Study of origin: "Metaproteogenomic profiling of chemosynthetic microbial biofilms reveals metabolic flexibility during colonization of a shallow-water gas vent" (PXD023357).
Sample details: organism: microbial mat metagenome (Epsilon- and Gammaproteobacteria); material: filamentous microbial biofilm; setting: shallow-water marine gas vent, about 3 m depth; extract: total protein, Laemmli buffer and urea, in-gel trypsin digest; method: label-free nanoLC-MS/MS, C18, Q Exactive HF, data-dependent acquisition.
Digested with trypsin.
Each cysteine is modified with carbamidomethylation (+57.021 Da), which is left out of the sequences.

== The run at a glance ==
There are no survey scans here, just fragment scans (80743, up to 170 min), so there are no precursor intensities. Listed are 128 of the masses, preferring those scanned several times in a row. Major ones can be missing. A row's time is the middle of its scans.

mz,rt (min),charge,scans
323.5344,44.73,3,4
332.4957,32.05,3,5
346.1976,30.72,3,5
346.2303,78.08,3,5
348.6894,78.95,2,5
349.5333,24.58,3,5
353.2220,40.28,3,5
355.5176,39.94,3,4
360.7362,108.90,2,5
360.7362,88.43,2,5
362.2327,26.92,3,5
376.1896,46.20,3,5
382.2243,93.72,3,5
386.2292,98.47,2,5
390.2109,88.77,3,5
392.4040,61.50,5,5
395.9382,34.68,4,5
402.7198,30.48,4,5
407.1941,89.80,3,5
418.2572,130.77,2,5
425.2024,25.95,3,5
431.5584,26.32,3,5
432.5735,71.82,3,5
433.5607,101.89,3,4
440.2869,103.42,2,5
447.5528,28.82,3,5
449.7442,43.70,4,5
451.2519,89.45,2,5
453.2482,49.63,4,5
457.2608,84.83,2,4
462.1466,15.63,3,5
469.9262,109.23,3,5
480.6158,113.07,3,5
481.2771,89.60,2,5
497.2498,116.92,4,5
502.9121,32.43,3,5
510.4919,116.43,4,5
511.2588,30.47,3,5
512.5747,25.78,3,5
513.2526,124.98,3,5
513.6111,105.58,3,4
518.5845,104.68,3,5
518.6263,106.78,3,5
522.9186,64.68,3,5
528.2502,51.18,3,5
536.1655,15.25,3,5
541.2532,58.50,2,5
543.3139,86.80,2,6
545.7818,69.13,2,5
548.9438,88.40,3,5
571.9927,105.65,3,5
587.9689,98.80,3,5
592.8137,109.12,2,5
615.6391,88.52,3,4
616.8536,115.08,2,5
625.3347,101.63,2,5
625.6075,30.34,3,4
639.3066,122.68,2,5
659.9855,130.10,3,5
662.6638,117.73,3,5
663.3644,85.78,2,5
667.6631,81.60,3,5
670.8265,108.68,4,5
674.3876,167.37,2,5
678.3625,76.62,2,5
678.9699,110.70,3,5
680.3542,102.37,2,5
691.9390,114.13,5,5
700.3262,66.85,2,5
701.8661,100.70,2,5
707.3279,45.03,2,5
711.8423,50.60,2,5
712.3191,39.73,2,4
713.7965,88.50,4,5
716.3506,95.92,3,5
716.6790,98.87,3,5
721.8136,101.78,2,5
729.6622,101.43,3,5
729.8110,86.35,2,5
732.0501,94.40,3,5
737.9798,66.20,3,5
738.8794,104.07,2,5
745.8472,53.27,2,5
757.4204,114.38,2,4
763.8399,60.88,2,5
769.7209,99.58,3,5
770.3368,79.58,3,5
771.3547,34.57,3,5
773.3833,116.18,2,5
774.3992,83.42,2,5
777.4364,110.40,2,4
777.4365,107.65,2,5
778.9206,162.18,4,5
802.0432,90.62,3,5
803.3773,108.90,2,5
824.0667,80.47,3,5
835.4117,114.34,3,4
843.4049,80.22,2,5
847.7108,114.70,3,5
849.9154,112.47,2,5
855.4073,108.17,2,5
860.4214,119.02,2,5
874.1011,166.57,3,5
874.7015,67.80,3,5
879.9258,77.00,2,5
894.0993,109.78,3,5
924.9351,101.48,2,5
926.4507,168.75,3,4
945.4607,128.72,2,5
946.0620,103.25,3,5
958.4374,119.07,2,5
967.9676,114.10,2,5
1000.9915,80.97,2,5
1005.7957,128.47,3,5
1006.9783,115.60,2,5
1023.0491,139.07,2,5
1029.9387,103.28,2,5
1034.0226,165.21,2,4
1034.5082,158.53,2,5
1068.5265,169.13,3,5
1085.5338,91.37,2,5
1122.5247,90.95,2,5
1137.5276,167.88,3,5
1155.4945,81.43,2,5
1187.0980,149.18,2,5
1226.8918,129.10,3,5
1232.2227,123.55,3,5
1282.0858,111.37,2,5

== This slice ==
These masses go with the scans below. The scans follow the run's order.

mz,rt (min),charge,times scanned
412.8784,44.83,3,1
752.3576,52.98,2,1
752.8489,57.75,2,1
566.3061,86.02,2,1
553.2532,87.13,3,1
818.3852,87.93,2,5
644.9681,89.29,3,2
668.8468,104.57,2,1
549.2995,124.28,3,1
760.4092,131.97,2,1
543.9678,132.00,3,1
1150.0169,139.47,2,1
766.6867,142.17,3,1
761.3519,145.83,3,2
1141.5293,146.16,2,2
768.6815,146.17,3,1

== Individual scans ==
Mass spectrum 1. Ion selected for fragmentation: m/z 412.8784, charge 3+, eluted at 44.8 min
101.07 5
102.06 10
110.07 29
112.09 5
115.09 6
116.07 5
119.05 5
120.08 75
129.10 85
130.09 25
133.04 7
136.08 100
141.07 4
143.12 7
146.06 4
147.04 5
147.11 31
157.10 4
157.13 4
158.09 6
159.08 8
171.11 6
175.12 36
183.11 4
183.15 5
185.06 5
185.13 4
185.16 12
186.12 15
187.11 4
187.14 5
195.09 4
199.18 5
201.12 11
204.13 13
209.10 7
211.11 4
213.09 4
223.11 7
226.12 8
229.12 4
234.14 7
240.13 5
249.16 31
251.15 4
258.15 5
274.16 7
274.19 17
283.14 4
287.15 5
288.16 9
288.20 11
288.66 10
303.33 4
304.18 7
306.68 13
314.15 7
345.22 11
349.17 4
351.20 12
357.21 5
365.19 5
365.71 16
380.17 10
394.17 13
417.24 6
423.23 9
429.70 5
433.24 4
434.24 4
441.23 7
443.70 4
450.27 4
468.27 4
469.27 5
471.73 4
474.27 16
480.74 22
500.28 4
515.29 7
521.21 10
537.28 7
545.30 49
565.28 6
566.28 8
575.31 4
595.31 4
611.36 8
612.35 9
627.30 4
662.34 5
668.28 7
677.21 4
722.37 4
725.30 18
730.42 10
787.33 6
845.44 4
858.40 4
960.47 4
Labelled peaks:
175.12 → y1 +R
288.20 → y2 +I
345.22 → y3 +G
474.27 → y4 +E
545.30 → y5 +A
730.42 → y7 +GK
365.71 → y7^2+
845.44 → y8 +D
423.23 → y8^2+
960.47 → y9 +D
480.74 → y9^2+
537.28 → y10^2+ +I
158.09 → y1-NH3
471.73 → y9-H2O^2+
249.16 → a2
102.06 → imm. E
112.09 → imm. R-NH3
136.08 → imm. Y
Best match: YIDDGKAEGIR (prob. 0.99)

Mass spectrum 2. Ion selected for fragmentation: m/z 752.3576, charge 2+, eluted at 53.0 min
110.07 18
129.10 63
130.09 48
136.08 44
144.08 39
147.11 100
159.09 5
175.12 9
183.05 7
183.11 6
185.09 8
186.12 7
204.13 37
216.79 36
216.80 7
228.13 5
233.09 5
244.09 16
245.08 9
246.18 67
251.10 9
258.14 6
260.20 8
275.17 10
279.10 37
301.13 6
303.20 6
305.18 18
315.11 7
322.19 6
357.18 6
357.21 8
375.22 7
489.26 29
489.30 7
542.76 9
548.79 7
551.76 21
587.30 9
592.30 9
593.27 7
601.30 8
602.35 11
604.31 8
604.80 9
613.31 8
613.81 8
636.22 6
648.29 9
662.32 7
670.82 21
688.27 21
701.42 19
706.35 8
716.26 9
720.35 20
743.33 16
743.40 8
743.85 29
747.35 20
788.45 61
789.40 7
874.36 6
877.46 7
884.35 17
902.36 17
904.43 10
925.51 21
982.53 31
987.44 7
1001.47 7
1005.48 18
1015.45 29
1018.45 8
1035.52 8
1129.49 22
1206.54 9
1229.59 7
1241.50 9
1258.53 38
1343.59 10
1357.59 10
Labelled peaks:
147.11 → y1 +K
246.18 → y2 +V
375.22 → y3 +E
489.26 → y4 +N
602.35 → y5 +I
701.42 → y6 +V
788.45 → y7 +S
925.51 → y8 +H
982.53 → y9 +G
548.79 → y10^2+ +N
613.31 → y11^2+ +E
670.82 → y12^2+ +D
279.10 → b2 +YD
716.26 → b6
902.36 → b8 +SV
1015.45 → b9 +I
1129.49 → b10 +N
1258.53 → b11 +E
1357.59 → b12 +V
129.10 → y1-H2O
130.09 → y1-NH3
357.21 → y3-H2O
604.31 → y11-H2O^2+
604.80 → y11-NH3^2+
662.32 → y12-NH3^2+
884.35 → b8-H2O
1241.50 → b11-NH3
251.10 → a2
688.27 → a6
874.36 → a8
987.44 → a9
743.85 → precursor-NH3^2+
228.13 → internal IN
244.09 → internal EN
245.08 → internal DE
357.18 → internal INE
110.07 → imm. H
136.08 → imm. Y
613.81 → y11^2+ iso1
Best match: YDENGHSVINEVK (prob. 0.99)

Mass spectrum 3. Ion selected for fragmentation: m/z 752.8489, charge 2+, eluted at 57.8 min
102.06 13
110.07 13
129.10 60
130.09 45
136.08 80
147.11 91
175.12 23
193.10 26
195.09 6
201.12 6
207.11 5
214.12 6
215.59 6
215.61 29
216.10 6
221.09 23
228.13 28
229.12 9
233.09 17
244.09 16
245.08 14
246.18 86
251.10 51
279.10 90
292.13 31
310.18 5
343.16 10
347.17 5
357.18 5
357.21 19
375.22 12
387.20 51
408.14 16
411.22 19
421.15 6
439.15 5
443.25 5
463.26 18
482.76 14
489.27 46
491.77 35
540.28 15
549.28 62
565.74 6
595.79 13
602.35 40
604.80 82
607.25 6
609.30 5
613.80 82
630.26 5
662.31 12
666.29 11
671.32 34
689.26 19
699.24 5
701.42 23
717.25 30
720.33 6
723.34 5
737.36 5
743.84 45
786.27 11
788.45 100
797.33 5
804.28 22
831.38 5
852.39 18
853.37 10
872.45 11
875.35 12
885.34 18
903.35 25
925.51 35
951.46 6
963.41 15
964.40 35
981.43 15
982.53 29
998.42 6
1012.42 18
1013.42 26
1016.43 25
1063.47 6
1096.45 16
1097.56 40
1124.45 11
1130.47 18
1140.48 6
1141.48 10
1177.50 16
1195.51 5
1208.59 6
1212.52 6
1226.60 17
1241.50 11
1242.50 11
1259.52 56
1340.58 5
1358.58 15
Relative to scan 2, this peptide measures about 0.98 Da heavier. The peaks in common include that scan's y2, y3, y4, y5, y6, y7, y8 and y9. Moved by the same mass: scan 2's b6 to 717.25, b8 to 903.35, b9 to 1016.43, b10 to 1130.47, b11 to 1259.52.
Labelled peaks:
147.11 → y1 +K
246.18 → y2 +V
375.22 → y3 +E
489.27 → y4 +N
602.35 → y5 +I
701.42 → y6 +V
788.45 → y7 +S
925.51 → y8 +H
463.26 → y8^2+
982.53 → y9 +G
491.77 → y9^2+
1097.56 → y10 +N[Deamidated]
549.28 → y10^2+
1226.60 → y11 +E
613.80 → y11^2+
671.32 → y12^2+ +D
279.10 → b2 +YD
408.14 → b3 +E
717.25 → b6 +N[Deamidated]GH
804.28 → b7 +S
903.35 → b8 +V
1016.43 → b9 +I
1130.47 → b10 +N
565.74 → b10^2+
1259.52 → b11 +E
630.26 → b11^2+
1358.58 → b12 +V
129.10 → y1-H2O
130.09 → y1-NH3
357.21 → y3-H2O
482.76 → y9-H2O^2+
540.28 → y10-H2O^2+
1208.59 → y11-H2O
604.80 → y11-H2O^2+
662.31 → y12-H2O^2+
699.24 → b6-H2O
786.27 → b7-H2O
885.34 → b8-H2O
998.42 → b9-H2O
1241.50 → b11-H2O
1242.50 → b11-NH3
1340.58 → b12-H2O
251.10 → a2
689.26 → a6
875.35 → a8
743.84 → precursor-H2O^2+
195.09 → internal GH
201.12 → internal EV-CO
216.10 → internal NE-CO
228.13 → internal IN
229.12 → internal EV
244.09 → internal NE
245.08 → internal DE
343.16 → internal NEV
357.18 → internal INE
439.15 → internal EN[Deamidated]GH
102.06 → imm. E
110.07 → imm. H
136.08 → imm. Y
Best match: YDEN[Deamidated]GHSVINEVK (prob. 0.99)

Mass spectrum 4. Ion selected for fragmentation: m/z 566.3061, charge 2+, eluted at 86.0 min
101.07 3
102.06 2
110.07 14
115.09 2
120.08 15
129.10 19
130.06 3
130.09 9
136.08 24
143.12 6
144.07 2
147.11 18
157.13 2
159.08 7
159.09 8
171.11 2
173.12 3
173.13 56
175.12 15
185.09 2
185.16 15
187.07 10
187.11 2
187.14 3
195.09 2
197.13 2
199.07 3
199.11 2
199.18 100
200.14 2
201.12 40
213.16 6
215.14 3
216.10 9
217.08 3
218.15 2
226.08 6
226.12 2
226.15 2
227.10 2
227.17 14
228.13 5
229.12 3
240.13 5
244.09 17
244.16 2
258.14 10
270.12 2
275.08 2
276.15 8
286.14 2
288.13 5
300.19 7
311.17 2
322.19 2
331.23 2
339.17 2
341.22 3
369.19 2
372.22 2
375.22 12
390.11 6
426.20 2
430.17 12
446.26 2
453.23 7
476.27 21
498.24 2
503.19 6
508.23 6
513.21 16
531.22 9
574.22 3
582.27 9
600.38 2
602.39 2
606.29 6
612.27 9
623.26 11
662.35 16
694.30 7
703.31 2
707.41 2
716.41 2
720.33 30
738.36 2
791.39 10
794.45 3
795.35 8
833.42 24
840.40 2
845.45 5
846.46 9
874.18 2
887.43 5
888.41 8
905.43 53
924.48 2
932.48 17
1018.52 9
Labelled peaks:
147.11 → y1 +K
276.15 → y2 +E
375.22 → y3 +V
476.27 → y4 +T
662.35 → y5 +W
791.39 → y6 +E
905.43 → y7 +N
453.23 → y7^2+
1018.52 → y8 +I
227.17 → b2 +LI
341.22 → b3 +N
129.10 → y1-H2O
130.09 → y1-NH3
258.14 → y2-H2O
887.43 → y7-H2O
888.41 → y7-NH3
199.18 → a2
430.17 → internal NEW
531.22 → internal NEWT
102.06 → imm. E
159.09 → imm. W
Best match: LINEWTVEK (prob. 0.99)

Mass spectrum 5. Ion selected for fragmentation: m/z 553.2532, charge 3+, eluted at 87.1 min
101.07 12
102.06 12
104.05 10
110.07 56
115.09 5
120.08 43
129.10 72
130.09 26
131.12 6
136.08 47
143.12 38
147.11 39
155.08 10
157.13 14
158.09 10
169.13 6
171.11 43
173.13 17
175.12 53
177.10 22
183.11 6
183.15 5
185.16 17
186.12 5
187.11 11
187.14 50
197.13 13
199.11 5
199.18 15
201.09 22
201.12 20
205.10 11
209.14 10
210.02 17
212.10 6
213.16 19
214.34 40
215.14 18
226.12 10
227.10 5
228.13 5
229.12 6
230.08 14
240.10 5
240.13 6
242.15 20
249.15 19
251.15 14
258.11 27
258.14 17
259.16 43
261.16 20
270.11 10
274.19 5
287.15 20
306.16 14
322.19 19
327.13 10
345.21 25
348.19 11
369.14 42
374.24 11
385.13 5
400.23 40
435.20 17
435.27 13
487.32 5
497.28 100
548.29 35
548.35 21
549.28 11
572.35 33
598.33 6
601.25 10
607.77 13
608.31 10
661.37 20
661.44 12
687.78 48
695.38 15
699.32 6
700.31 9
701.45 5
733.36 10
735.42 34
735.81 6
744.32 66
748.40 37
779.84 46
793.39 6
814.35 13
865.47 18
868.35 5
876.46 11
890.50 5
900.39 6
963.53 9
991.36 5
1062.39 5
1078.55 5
Labelled peaks:
175.12 → y1 +R
400.23 → y4 +PGA
497.28 → y5 +P
249.15 → y5^2+
607.77 → y11^2+
687.78 → y12^2+ +C
744.32 → y13^2+ +L
779.84 → y14^2+ +A
171.11 → b2 +VA
158.09 → y1-NH3
735.81 → y13-NH3^2+
143.12 → a2
226.12 → internal PGA
101.07 → imm. Q
104.05 → imm. M
136.08 → imm. Y
Best match: VALCYGQMSEPPGAR, carrying a sodium ion in place of a proton (+21.982 Da) at an undetermined site (prob. 0.90)

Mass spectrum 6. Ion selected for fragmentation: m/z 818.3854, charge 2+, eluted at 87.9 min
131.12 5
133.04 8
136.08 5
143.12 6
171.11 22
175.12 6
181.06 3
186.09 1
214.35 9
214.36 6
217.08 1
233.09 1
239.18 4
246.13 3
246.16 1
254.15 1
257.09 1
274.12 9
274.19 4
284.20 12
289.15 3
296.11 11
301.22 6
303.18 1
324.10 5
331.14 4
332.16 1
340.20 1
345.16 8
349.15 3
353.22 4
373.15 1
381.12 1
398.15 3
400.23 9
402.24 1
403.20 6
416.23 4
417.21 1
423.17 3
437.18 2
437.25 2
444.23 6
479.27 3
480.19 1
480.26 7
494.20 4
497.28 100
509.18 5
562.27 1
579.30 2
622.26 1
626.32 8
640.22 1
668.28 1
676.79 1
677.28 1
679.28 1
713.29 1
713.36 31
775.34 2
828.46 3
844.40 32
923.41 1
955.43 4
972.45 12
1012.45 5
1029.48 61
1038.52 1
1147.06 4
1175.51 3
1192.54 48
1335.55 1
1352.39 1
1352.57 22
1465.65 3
Relative to scan 5, this peptide measures about 21.98 Da lighter. The peaks in common include scan 5's b2, y1, y4 and y5. Moved by the same mass, divided by the ion's charge: scan 5's y12^2+ to 676.79.
Labelled peaks:
175.12 → y1 +R
246.16 → y2 +A
303.18 → y3 +G
400.23 → y4 +P
497.28 → y5 +P
626.32 → y6 +E
713.36 → y7 +S
844.40 → y8 +M
972.45 → y9 +Q
1029.48 → y10 +G
1192.54 → y11 +Y
1352.57 → y12 +C
676.79 → y12^2+
1465.65 → y13 +L
171.11 → b2 +VA
284.20 → b3 +L
444.23 → b4 +C
923.41 → b8
480.26 → y5-NH3
955.43 → y9-NH3
1012.45 → y10-NH3
1175.51 → y11-NH3
1335.55 → y12-NH3
668.28 → y12-NH3^2+
775.34 → b7-NH3
143.12 → a2
416.23 → a4
186.09 → internal GQ
217.08 → internal SE
246.13 → internal LC-CO
274.12 → internal LC
296.11 → internal CY-CO
324.10 → internal CY
345.16 → internal ALC
349.15 → internal YGQ
381.12 → internal CYG
437.18 → internal LCY
480.19 → internal YGQM
494.20 → internal LCYG
509.18 → internal CYGQ
133.04 → imm. C(cam)
136.08 → imm. Y
677.28 → y12^2+ iso1
Best match: VALCYGQMSEPPGAR (prob. 0.99)

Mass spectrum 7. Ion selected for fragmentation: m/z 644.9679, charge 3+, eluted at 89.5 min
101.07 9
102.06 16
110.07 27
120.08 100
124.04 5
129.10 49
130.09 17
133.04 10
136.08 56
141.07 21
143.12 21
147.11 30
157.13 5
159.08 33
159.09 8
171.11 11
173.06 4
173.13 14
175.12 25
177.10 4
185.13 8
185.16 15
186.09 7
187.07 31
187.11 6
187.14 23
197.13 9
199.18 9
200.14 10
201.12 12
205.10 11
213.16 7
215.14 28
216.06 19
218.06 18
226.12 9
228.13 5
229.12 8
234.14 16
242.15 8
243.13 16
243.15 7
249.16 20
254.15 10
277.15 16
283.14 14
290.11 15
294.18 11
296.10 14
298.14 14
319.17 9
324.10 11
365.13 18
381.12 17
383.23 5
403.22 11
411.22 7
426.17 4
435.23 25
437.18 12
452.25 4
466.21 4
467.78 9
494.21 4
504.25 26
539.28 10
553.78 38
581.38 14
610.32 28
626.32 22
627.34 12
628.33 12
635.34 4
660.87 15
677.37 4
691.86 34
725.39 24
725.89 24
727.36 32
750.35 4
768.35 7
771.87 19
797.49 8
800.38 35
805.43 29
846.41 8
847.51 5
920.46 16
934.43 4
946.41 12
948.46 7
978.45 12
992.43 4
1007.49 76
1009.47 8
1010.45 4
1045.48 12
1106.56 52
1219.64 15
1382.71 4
Labelled peaks:
175.12 → y1 +R
435.23 → y3 +PY
677.37 → y5 +NK
805.43 → y7 +GA
403.22 → y7^2+
920.46 → y8 +D
1007.49 → y9 +S
504.25 → y9^2+
1106.56 → y10 +V
553.78 → y10^2+
1219.64 → y11 +I
610.32 → y11^2+
1382.71 → y12 +Y
691.86 → y12^2+
771.87 → y13^2+ +C
800.38 → y14^2+ +G
187.07 → b2 +GE
159.08 → a2
365.13 → internal FGC
381.12 → internal GCY
437.18 → internal CYI
494.21 → internal GCYI
102.06 → imm. E
120.08 → imm. F
133.04 → imm. C(cam)
136.08 → imm. Y
Best match: GEFGCYIVSDGANKPYR (prob. 0.50) or GEFGCYLVSDGANKPYR (prob. 0.50)
Leucine and isoleucine cannot be told apart here.

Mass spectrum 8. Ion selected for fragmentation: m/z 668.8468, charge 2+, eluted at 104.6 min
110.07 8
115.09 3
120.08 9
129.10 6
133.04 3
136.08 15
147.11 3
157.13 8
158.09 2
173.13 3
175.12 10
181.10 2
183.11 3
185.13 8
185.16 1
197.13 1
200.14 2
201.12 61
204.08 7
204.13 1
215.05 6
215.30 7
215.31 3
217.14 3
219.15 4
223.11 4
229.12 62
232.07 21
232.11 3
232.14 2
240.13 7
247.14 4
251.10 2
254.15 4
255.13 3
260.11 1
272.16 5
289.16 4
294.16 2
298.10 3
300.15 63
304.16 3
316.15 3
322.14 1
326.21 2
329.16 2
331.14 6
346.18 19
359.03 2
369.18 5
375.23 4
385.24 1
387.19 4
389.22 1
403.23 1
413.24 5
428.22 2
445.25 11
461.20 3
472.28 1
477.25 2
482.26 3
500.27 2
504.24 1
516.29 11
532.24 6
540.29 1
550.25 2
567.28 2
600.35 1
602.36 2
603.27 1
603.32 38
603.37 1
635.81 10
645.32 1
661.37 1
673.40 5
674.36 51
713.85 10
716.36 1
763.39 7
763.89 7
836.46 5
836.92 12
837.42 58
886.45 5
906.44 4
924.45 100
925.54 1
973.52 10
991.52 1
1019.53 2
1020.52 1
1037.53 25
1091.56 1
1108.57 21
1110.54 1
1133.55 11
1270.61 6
Labelled peaks: nothing assigned
Best match: no confident match

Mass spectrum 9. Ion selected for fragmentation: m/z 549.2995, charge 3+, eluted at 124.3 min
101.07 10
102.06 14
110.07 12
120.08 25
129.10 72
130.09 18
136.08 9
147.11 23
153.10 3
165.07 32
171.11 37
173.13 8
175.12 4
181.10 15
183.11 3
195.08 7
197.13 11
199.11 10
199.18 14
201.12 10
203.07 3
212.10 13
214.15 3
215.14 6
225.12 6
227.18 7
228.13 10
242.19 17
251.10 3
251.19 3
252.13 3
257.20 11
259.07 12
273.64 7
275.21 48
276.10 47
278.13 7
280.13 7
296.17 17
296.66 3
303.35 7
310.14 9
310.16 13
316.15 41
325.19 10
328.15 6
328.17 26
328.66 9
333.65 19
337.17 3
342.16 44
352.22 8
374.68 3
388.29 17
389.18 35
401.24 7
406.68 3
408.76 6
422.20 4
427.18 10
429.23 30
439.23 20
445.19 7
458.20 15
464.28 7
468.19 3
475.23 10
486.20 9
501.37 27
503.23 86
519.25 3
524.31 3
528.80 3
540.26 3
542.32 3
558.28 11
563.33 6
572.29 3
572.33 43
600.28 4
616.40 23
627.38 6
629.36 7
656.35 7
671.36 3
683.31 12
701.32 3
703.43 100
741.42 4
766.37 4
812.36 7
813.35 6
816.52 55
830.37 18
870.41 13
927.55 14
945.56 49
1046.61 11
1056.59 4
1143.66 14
Labelled peaks:
147.11 → y1 +K
275.21 → y2 +K
388.29 → y3 +I
501.37 → y4 +L
251.19 → y4^2+
616.40 → y5 +D
703.43 → y6 +S
352.22 → y6^2+
816.52 → y7 +I
408.76 → y7^2+
945.56 → y8 +E
1046.61 → y9 +T
1143.66 → y10 +P
572.33 → y10^2+
629.36 → y11^2+ +N
276.10 → b2 +M[Oxidation]Q
389.18 → b3 +L
503.23 → b4 +N
600.28 → b5 +P
701.32 → b6 +T
830.37 → b7 +E
129.10 → y1-H2O
130.09 → y1-NH3
257.20 → y2-H2O
927.55 → y8-H2O
464.28 → y8-H2O^2+
563.33 → y10-H2O^2+
741.42 → y13-NH3^2+
212.10 → b2-CH4SO
259.07 → b2-NH3
325.19 → b3-CH4SO
439.23 → b4-CH4SO
486.20 → b4-NH3
683.31 → b6-H2O
766.37 → b7-CH4SO
812.36 → b7-H2O
813.35 → b7-NH3
475.23 → a4
572.29 → a5
171.11 → internal PT-CO
173.13 → internal IS-CO
181.10 → internal PT-H2O
183.11 → internal IS-H2O
199.11 → internal PT
199.18 → internal LI-CO
201.12 → internal IS
203.07 → internal SD
227.18 → internal LI
228.13 → internal LN
242.19 → internal IK
310.14 → internal PTE-H2O
316.15 → internal ISD
328.15 → internal PTE
429.23 → internal ISDL
445.19 → internal EISD
101.07 → imm. Q
102.06 → imm. E
Best match: M[Oxidation]QLNPTEISDLIKK (prob. 0.99)

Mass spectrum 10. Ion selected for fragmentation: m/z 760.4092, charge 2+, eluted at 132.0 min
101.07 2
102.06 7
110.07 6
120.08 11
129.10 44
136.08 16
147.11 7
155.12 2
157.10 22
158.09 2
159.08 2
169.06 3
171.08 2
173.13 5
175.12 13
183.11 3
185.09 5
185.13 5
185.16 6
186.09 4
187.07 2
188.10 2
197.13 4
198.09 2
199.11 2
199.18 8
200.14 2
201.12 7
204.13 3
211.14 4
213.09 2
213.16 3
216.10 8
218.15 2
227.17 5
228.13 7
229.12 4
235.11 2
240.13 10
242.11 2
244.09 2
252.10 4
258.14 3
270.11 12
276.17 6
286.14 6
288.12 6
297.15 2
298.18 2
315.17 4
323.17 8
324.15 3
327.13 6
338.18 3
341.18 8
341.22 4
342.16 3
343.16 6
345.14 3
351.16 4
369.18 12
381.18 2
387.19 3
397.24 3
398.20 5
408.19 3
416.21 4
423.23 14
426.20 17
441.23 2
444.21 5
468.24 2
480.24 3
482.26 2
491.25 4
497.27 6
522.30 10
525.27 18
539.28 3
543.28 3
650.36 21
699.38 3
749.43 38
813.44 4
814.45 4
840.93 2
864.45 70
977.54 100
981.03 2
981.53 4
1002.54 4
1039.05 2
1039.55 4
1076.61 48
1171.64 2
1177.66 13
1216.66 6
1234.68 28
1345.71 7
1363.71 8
Labelled peaks:
175.12 → y1 +R
276.17 → y2 +T
423.23 → y3 +F
522.30 → y4 +V
650.36 → y5 +Q
749.43 → y6 +V
864.45 → y7 +D
977.54 → y8 +I
1076.61 → y9 +V
1177.66 → y10 +T
1234.68 → y11 +G
1363.71 → y12 +E
157.10 → b2 +GV
286.14 → b3 +E
343.16 → b4 +G
444.21 → b5 +T
543.28 → b6 +V
158.09 → y1-NH3
1216.66 → y11-H2O
426.20 → b5-H2O
525.27 → b6-H2O
129.10 → a2
258.14 → a3
315.17 → a4
416.21 → a5
159.08 → internal GT
169.06 → internal EG-H2O
173.13 → internal TV-CO
183.11 → internal TV-H2O
185.16 → internal VI-CO
187.07 → internal EG
200.14 → internal VQ-CO
201.12 → internal TV
213.16 → internal VI
228.13 → internal VQ
229.12 → internal VE
270.11 → internal EGT-H2O
288.12 → internal EGT
387.19 → internal VEGT
101.07 → imm. Q
102.06 → imm. E
120.08 → imm. F
Best match: GVEGTVIDVQVFTR (prob. 0.99)

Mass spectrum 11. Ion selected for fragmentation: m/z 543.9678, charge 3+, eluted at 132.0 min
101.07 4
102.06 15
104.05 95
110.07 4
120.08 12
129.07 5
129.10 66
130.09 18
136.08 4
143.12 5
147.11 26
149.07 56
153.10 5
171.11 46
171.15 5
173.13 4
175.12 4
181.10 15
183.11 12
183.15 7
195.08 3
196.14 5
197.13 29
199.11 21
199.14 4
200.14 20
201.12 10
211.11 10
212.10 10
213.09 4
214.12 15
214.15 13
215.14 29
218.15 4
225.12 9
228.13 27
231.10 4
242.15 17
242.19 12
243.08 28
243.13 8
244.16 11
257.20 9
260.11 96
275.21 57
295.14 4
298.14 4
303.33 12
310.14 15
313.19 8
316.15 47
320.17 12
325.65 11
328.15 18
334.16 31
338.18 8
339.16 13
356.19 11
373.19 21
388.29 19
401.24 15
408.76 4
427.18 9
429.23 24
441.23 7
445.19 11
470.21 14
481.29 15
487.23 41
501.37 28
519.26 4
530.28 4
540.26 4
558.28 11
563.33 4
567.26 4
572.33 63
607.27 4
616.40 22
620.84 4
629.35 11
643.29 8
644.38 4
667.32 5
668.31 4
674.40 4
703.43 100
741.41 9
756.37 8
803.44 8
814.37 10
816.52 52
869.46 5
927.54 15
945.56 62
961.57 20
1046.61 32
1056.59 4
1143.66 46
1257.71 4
Compared with scan 9, the neutral mass is about 16.00 Da lighter. The peaks in common include scan 9's y6, y7, y7^2+, y8, y9, y10, y10^2+ and y11^2+. Shifted by that mass: scan 9's b2 to 260.11, b3 to 373.19, b4 to 487.23, b7 to 814.37.
Labelled peaks:
147.11 → y1 +K
275.21 → y2 +K
388.29 → y3 +I
501.37 → y4 +L
616.40 → y5 +D
703.43 → y6 +S
816.52 → y7 +I
408.76 → y7^2+
945.56 → y8 +E
1046.61 → y9 +T
1143.66 → y10 +P
572.33 → y10^2+
1257.71 → y11 +N
629.35 → y11^2+
260.11 → b2 +MQ
373.19 → b3 +L
487.23 → b4 +N
814.37 → b7 +PTE
129.10 → y1-H2O
130.09 → y1-NH3
257.20 → y2-H2O
927.54 → y8-H2O
563.33 → y10-H2O^2+
620.84 → y11-NH3^2+
741.41 → y13-NH3^2+
243.08 → b2-NH3
470.21 → b4-NH3
567.26 → b5-NH3
667.32 → b6-H2O
668.31 → b6-NH3
171.11 → internal PT-CO
173.13 → internal IS-CO
181.10 → internal PT-H2O
183.11 → internal IS-H2O
199.11 → internal PT
200.14 → internal LN-CO
201.12 → internal IS
212.10 → internal NP
213.09 → internal TE-H2O
214.15 → internal QL-CO
215.14 → internal EI-CO
225.12 → internal EI-H2O
228.13 → internal LN
231.10 → internal TE
242.15 → internal QL
242.19 → internal IK
243.13 → internal EI
298.14 → internal ISD-H2O
310.14 → internal PTE-H2O
316.15 → internal ISD
328.15 → internal PTE
356.19 → internal QLN
429.23 → internal ISDL
441.23 → internal PTEI
445.19 → internal EISD
643.29 → internal PTEISD
101.07 → imm. Q
102.06 → imm. E
104.05 → imm. M
Best match: MQLNPTEISDLIKK (prob. 0.99)

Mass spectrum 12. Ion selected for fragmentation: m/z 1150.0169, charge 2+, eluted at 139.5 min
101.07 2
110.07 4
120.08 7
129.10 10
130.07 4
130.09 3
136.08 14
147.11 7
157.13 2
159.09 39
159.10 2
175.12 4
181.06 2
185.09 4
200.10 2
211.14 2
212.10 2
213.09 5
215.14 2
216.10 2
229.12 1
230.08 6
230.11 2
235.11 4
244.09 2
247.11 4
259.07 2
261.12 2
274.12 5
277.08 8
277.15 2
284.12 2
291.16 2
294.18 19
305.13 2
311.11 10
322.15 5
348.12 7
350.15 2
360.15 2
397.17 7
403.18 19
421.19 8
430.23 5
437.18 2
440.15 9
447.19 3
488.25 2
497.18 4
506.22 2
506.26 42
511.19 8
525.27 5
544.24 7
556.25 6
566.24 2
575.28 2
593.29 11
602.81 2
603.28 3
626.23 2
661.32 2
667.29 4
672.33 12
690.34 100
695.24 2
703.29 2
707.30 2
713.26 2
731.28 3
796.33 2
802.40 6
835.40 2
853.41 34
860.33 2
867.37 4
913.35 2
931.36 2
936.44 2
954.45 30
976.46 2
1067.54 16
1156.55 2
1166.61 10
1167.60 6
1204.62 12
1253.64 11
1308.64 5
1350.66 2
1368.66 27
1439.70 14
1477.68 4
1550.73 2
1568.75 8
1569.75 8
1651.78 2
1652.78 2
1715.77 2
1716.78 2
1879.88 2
Labelled peaks:
147.11 → y1 +K
294.18 → y2 +F
506.26 → y4 +PD
593.29 → y5 +S
690.34 → y6 +P
853.41 → y7 +Y
954.45 → y8 +T
1067.54 → y9 +I
1166.61 → y10 +V
1253.64 → y11 +S
1368.66 → y12 +N[Deamidated]
1439.70 → y13 +A
1568.75 → y14 +E
1715.77 → y15 +M[Oxidation]
235.11 → b2 +FS
421.19 → b3 +W
731.28 → b5 +YM[Oxidation]
860.33 → b6 +E
931.36 → b7 +A
129.10 → y1-H2O
130.09 → y1-NH3
277.15 → y2-NH3
488.25 → y4-H2O
575.28 → y5-H2O
672.33 → y6-H2O
835.40 → y7-H2O
936.44 → y8-H2O
525.27 → y9-H2O^2+
1350.66 → y12-H2O
1550.73 → y14-H2O
1651.78 → y15-CH4SO
403.18 → b3-H2O
566.24 → b4-H2O
667.29 → b5-CH4SO
796.33 → b6-CH4SO
867.37 → b7-CH4SO
913.35 → b7-H2O
703.29 → a5
185.09 → internal PS
213.09 → internal PD
215.14 → internal IT
259.07 → internal M[Oxidation]E-H2O
261.12 → internal YP
274.12 → internal SW
277.08 → internal M[Oxidation]E
311.11 → internal YM[Oxidation]
322.15 → internal WY-CO
348.12 → internal M[Oxidation]EA
350.15 → internal WY
360.15 → internal PDF
397.17 → internal PSPD
437.18 → internal SWY
440.15 → internal YM[Oxidation]E
447.19 → internal SPDF
497.18 → internal WYM[Oxidation]
511.19 → internal YM[Oxidation]EA
544.24 → internal PSPDF
626.23 → internal WYM[Oxidation]E
120.08 → imm. F
136.08 → imm. Y
159.09 → imm. W
1569.75 → y14 iso1
1652.78 → y15-CH4SO iso1
1716.78 → y15 iso1
Best match: FSWYM[Oxidation]EAN[Deamidated]SVITYPSPDFK (prob. 0.99)

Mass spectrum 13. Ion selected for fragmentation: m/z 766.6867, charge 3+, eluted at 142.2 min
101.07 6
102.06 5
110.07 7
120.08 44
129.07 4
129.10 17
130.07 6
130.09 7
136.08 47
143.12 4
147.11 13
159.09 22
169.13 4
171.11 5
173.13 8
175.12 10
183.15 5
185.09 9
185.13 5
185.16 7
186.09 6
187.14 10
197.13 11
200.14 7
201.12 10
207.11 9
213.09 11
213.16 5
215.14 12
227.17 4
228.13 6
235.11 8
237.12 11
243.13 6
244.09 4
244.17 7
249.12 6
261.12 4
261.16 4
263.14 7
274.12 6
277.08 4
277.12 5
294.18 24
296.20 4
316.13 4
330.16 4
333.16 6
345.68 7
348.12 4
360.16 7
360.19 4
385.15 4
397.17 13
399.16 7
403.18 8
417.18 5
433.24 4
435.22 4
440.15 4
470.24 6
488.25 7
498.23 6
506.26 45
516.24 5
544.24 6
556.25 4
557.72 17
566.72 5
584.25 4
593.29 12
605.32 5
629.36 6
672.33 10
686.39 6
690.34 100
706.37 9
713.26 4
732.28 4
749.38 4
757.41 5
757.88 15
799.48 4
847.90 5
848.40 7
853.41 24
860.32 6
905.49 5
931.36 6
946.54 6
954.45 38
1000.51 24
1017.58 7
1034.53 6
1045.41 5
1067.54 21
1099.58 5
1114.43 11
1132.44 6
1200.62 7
Relative to scan 12, the neutral mass is about 0.98 Da lighter. Shared peaks include scan 12's y1, y2, y4, y5, y6, y7, y8 and y9.
Labelled peaks:
147.11 → y1 +K
294.18 → y2 +F
506.26 → y4 +PD
593.29 → y5 +S
690.34 → y6 +P
345.68 → y6^2+
853.41 → y7 +Y
954.45 → y8 +T
1067.54 → y9 +I
235.11 → b2 +FS
584.25 → b4 +WY
860.32 → b6 +M[Oxidation]E
931.36 → b7 +A
1045.41 → b8 +N
1132.44 → b9 +S
129.10 → y1-H2O
130.09 → y1-NH3
488.25 → y4-H2O
672.33 → y6-H2O
403.18 → b3-H2O
1114.43 → b9-H2O
207.11 → a2
556.25 → a4
185.09 → internal PS
185.16 → internal VI-CO
187.14 → internal IT-CO
197.13 → internal IT-H2O
213.09 → internal PD
213.16 → internal VI
215.14 → internal IT
261.12 → internal YP
274.12 → internal SW
277.08 → internal M[Oxidation]E
348.12 → internal M[Oxidation]EA
360.16 → internal PDF
397.17 → internal PSPD
440.15 → internal YM[Oxidation]E
544.24 → internal PSPDF
102.06 → imm. E
120.08 → imm. F
136.08 → imm. Y
159.09 → imm. W
Best match: FSWYM[Oxidation]EANSVITYPSPDFK (prob. 0.99)
Probable co-eluting peptide: QGFTVFFTGLSGSGK, charge 2, m/z 766.89; its peaks: b2 186.09, b3 333.16, y5 435.22, y7 605.32, y8 706.37, y10 1000.51, y11 1099.58, y12 1200.62

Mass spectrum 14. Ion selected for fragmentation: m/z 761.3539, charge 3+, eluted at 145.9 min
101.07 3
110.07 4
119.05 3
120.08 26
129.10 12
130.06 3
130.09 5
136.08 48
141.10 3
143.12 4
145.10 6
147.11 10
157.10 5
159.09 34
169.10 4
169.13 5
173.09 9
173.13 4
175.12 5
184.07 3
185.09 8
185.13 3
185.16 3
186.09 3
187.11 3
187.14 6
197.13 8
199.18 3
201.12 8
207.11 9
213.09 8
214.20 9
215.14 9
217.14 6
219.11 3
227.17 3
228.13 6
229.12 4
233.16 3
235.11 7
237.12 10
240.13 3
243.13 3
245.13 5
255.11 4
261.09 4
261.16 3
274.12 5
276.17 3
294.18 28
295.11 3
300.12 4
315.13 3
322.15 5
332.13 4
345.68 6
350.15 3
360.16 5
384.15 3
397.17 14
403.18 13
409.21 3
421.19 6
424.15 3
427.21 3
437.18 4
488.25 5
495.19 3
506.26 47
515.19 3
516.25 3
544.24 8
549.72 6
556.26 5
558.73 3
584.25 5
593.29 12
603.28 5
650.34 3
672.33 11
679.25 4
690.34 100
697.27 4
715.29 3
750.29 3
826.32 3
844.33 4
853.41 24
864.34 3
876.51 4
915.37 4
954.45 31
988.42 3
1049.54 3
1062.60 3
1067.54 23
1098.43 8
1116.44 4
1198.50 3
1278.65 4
Relative to scan 13, the neutral mass is about 16.00 Da lighter. Shared peaks include that scan's y2, y4, y5, y6, y6^2+, y7, y8 and y9. Moved by the same mass: that scan's b6 to 844.33, b7 to 915.37, b9 to 1116.44.
Labelled peaks:
147.11 → y1 +K
294.18 → y2 +F
409.21 → y3 +D
506.26 → y4 +P
593.29 → y5 +S
690.34 → y6 +P
345.68 → y6^2+
853.41 → y7 +Y
427.21 → y7^2+
954.45 → y8 +T
1067.54 → y9 +I
235.11 → b2 +FS
421.19 → b3 +W
584.25 → b4 +Y
715.29 → b5 +M
844.33 → b6 +E
915.37 → b7 +A
1116.44 → b9 +NS
129.10 → y1-H2O
130.09 → y1-NH3
276.17 → y2-H2O
488.25 → y4-H2O
672.33 → y6-H2O
1049.54 → y9-H2O
403.18 → b3-H2O
826.32 → b6-H2O
1098.43 → b9-H2O
207.11 → a2
556.26 → a4
157.10 → internal PS-CO
169.10 → internal SV-H2O
185.09 → internal PS
186.09 → internal AN
187.11 → internal SV
187.14 → internal IT-CO
197.13 → internal IT-H2O
213.09 → internal PD
215.14 → internal IT
261.09 → internal ME
274.12 → internal SW
295.11 → internal YM
300.12 → internal SPD
315.13 → internal EAN
322.15 → internal WY-CO
332.13 → internal MEA
350.15 → internal WY
360.16 → internal PDF
397.17 → internal PSPD
424.15 → internal YME
437.18 → internal SWY
495.19 → internal YMEA
544.24 → internal PSPDF
120.08 → imm. F
136.08 → imm. Y
159.09 → imm. W
Best match: FSWYMEANSVITYPSPDFK (prob. 0.99)

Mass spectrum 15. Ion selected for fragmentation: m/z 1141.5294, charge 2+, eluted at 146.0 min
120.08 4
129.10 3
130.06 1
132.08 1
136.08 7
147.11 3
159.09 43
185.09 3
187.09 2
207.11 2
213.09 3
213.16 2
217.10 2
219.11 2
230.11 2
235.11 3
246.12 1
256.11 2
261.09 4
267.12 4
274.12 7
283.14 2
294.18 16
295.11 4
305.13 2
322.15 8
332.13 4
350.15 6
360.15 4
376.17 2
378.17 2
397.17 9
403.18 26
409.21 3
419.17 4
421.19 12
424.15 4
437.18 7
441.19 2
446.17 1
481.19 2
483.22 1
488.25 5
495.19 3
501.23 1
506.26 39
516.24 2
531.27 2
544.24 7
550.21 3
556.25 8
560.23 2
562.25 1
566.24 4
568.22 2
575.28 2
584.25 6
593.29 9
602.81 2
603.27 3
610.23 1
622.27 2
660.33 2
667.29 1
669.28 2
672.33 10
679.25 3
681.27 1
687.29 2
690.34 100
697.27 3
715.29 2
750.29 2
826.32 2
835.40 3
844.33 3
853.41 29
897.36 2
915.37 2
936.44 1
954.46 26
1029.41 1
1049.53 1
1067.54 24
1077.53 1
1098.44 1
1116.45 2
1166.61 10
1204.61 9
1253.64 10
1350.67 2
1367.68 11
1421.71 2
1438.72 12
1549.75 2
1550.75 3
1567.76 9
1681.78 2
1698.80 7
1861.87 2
The same neutral mass as scan 14, in a different charge state and at about the same time. Recurring here: that scan's y2, y3, y4, y5, y6, y7, y8 and y9.
Labelled peaks:
147.11 → y1 +K
294.18 → y2 +F
409.21 → y3 +D
506.26 → y4 +P
593.29 → y5 +S
690.34 → y6 +P
853.41 → y7 +Y
954.46 → y8 +T
1067.54 → y9 +I
1166.61 → y10 +V
1253.64 → y11 +S
1367.68 → y12 +N
1438.72 → y13 +A
1567.76 → y14 +E
1698.80 → y15 +M
1861.87 → y16 +Y
235.11 → b2 +FS
421.19 → b3 +W
584.25 → b4 +Y
715.29 → b5 +M
844.33 → b6 +E
915.37 → b7 +A
1029.41 → b8 +N
1116.45 → b9 +S
129.10 → y1-H2O
488.25 → y4-H2O
575.28 → y5-H2O
672.33 → y6-H2O
835.40 → y7-H2O
936.44 → y8-H2O
1049.53 → y9-H2O
1421.71 → y13-NH3
1549.75 → y14-H2O
1550.75 → y14-NH3
1681.78 → y15-NH3
217.10 → b2-H2O
403.18 → b3-H2O
566.24 → b4-H2O
697.27 → b5-H2O
826.32 → b6-H2O
897.36 → b7-H2O
1098.44 → b9-H2O
207.11 → a2
556.25 → a4
687.29 → a5
185.09 → internal PS
213.09 → internal PD
213.16 → internal VI
246.12 → internal SW-CO
256.11 → internal SW-H2O
261.09 → internal ME
267.12 → internal YM-CO
274.12 → internal SW
295.11 → internal YM
322.15 → internal WY-CO
332.13 → internal MEA
350.15 → internal WY
360.15 → internal PDF
397.17 → internal PSPD
419.17 → internal SWY-H2O
424.15 → internal YME
437.18 → internal SWY
446.17 → internal MEAN
481.19 → internal WYM
495.19 → internal YMEA
544.24 → internal PSPDF
568.22 → internal SWYM
610.23 → internal WYME
120.08 → imm. F
136.08 → imm. Y
159.09 → imm. W
Best match: FSWYMEANSVITYPSPDFK (prob. 0.99)

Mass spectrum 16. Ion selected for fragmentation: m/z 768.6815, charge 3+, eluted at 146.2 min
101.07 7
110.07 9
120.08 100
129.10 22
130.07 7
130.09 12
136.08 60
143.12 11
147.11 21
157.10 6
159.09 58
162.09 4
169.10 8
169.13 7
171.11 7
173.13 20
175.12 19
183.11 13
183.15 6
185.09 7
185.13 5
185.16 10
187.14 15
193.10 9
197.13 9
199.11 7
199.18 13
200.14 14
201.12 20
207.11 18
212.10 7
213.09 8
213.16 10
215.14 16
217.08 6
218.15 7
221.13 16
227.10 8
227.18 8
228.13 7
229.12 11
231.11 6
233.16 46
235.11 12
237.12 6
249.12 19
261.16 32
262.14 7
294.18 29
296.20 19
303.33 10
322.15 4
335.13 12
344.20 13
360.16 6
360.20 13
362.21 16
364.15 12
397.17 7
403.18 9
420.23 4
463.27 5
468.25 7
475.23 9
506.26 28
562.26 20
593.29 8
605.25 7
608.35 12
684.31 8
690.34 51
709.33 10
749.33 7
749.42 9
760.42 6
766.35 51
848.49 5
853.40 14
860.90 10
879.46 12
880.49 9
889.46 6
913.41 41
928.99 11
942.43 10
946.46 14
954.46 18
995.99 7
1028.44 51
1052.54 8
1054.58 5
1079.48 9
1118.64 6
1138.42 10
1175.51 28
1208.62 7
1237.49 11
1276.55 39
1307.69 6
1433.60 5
Against scan 15, the neutral mass is about 21.98 Da heavier. Shared peaks include scan 15's b2, y1, y2, y4, y5, y6, y7 and y8. Shifted by that mass: scan 15's b9 to 1138.42.
Labelled peaks:
147.11 → y1 +K
294.18 → y2 +F
506.26 → y4 +PD
593.29 → y5 +S
690.34 → y6 +P
853.40 → y7 +Y
954.46 → y8 +T
860.90 → y15^2+
942.43 → y16^2+ +Y
235.11 → b2 +FS
1138.42 → b9
1237.49 → b10 +V
129.10 → y1-H2O
130.09 → y1-NH3
403.18 → b3-H2O
1433.60 → b12-H2O
207.11 → a2
360.16 → internal PDF
397.17 → internal PSPD
120.08 → imm. F
136.08 → imm. Y
159.09 → imm. W
Best match: FSWYMEANSVITYPSPDFK and a sodium ion in place of a proton (+21.982 Da), position not fixed by the fragments (prob. 0.90)

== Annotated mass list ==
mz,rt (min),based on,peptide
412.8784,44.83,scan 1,YIDDGKAEGIR
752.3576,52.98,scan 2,YDENGHSVINEVK
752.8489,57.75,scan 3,YDEN[Deamidated]GHSVINEVK
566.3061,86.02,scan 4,LINEWTVEK
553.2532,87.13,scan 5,"VALCYGQMSEPPGAR plus a sodium ion in place of a proton (+21.982 Da), site not determined"
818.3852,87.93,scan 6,VALCYGQMSEPPGAR
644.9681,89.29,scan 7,GEFGCYIVSDGANKPYR (I or L uncertain)
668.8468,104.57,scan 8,not assigned
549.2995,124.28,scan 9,M[Oxidation]QLNPTEISDLIKK
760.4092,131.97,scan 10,GVEGTVIDVQVFTR
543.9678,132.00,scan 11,MQLNPTEISDLIKK
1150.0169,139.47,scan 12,FSWYM[Oxidation]EAN[Deamidated]SVITYPSPDFK
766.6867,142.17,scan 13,FSWYM[Oxidation]EANSVITYPSPDFK
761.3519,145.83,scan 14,FSWYMEANSVITYPSPDFK
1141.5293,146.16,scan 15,FSWYMEANSVITYPSPDFK
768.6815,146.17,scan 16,"FSWYMEANSVITYPSPDFK plus a sodium ion in place of a proton (+21.982 Da), site not determined"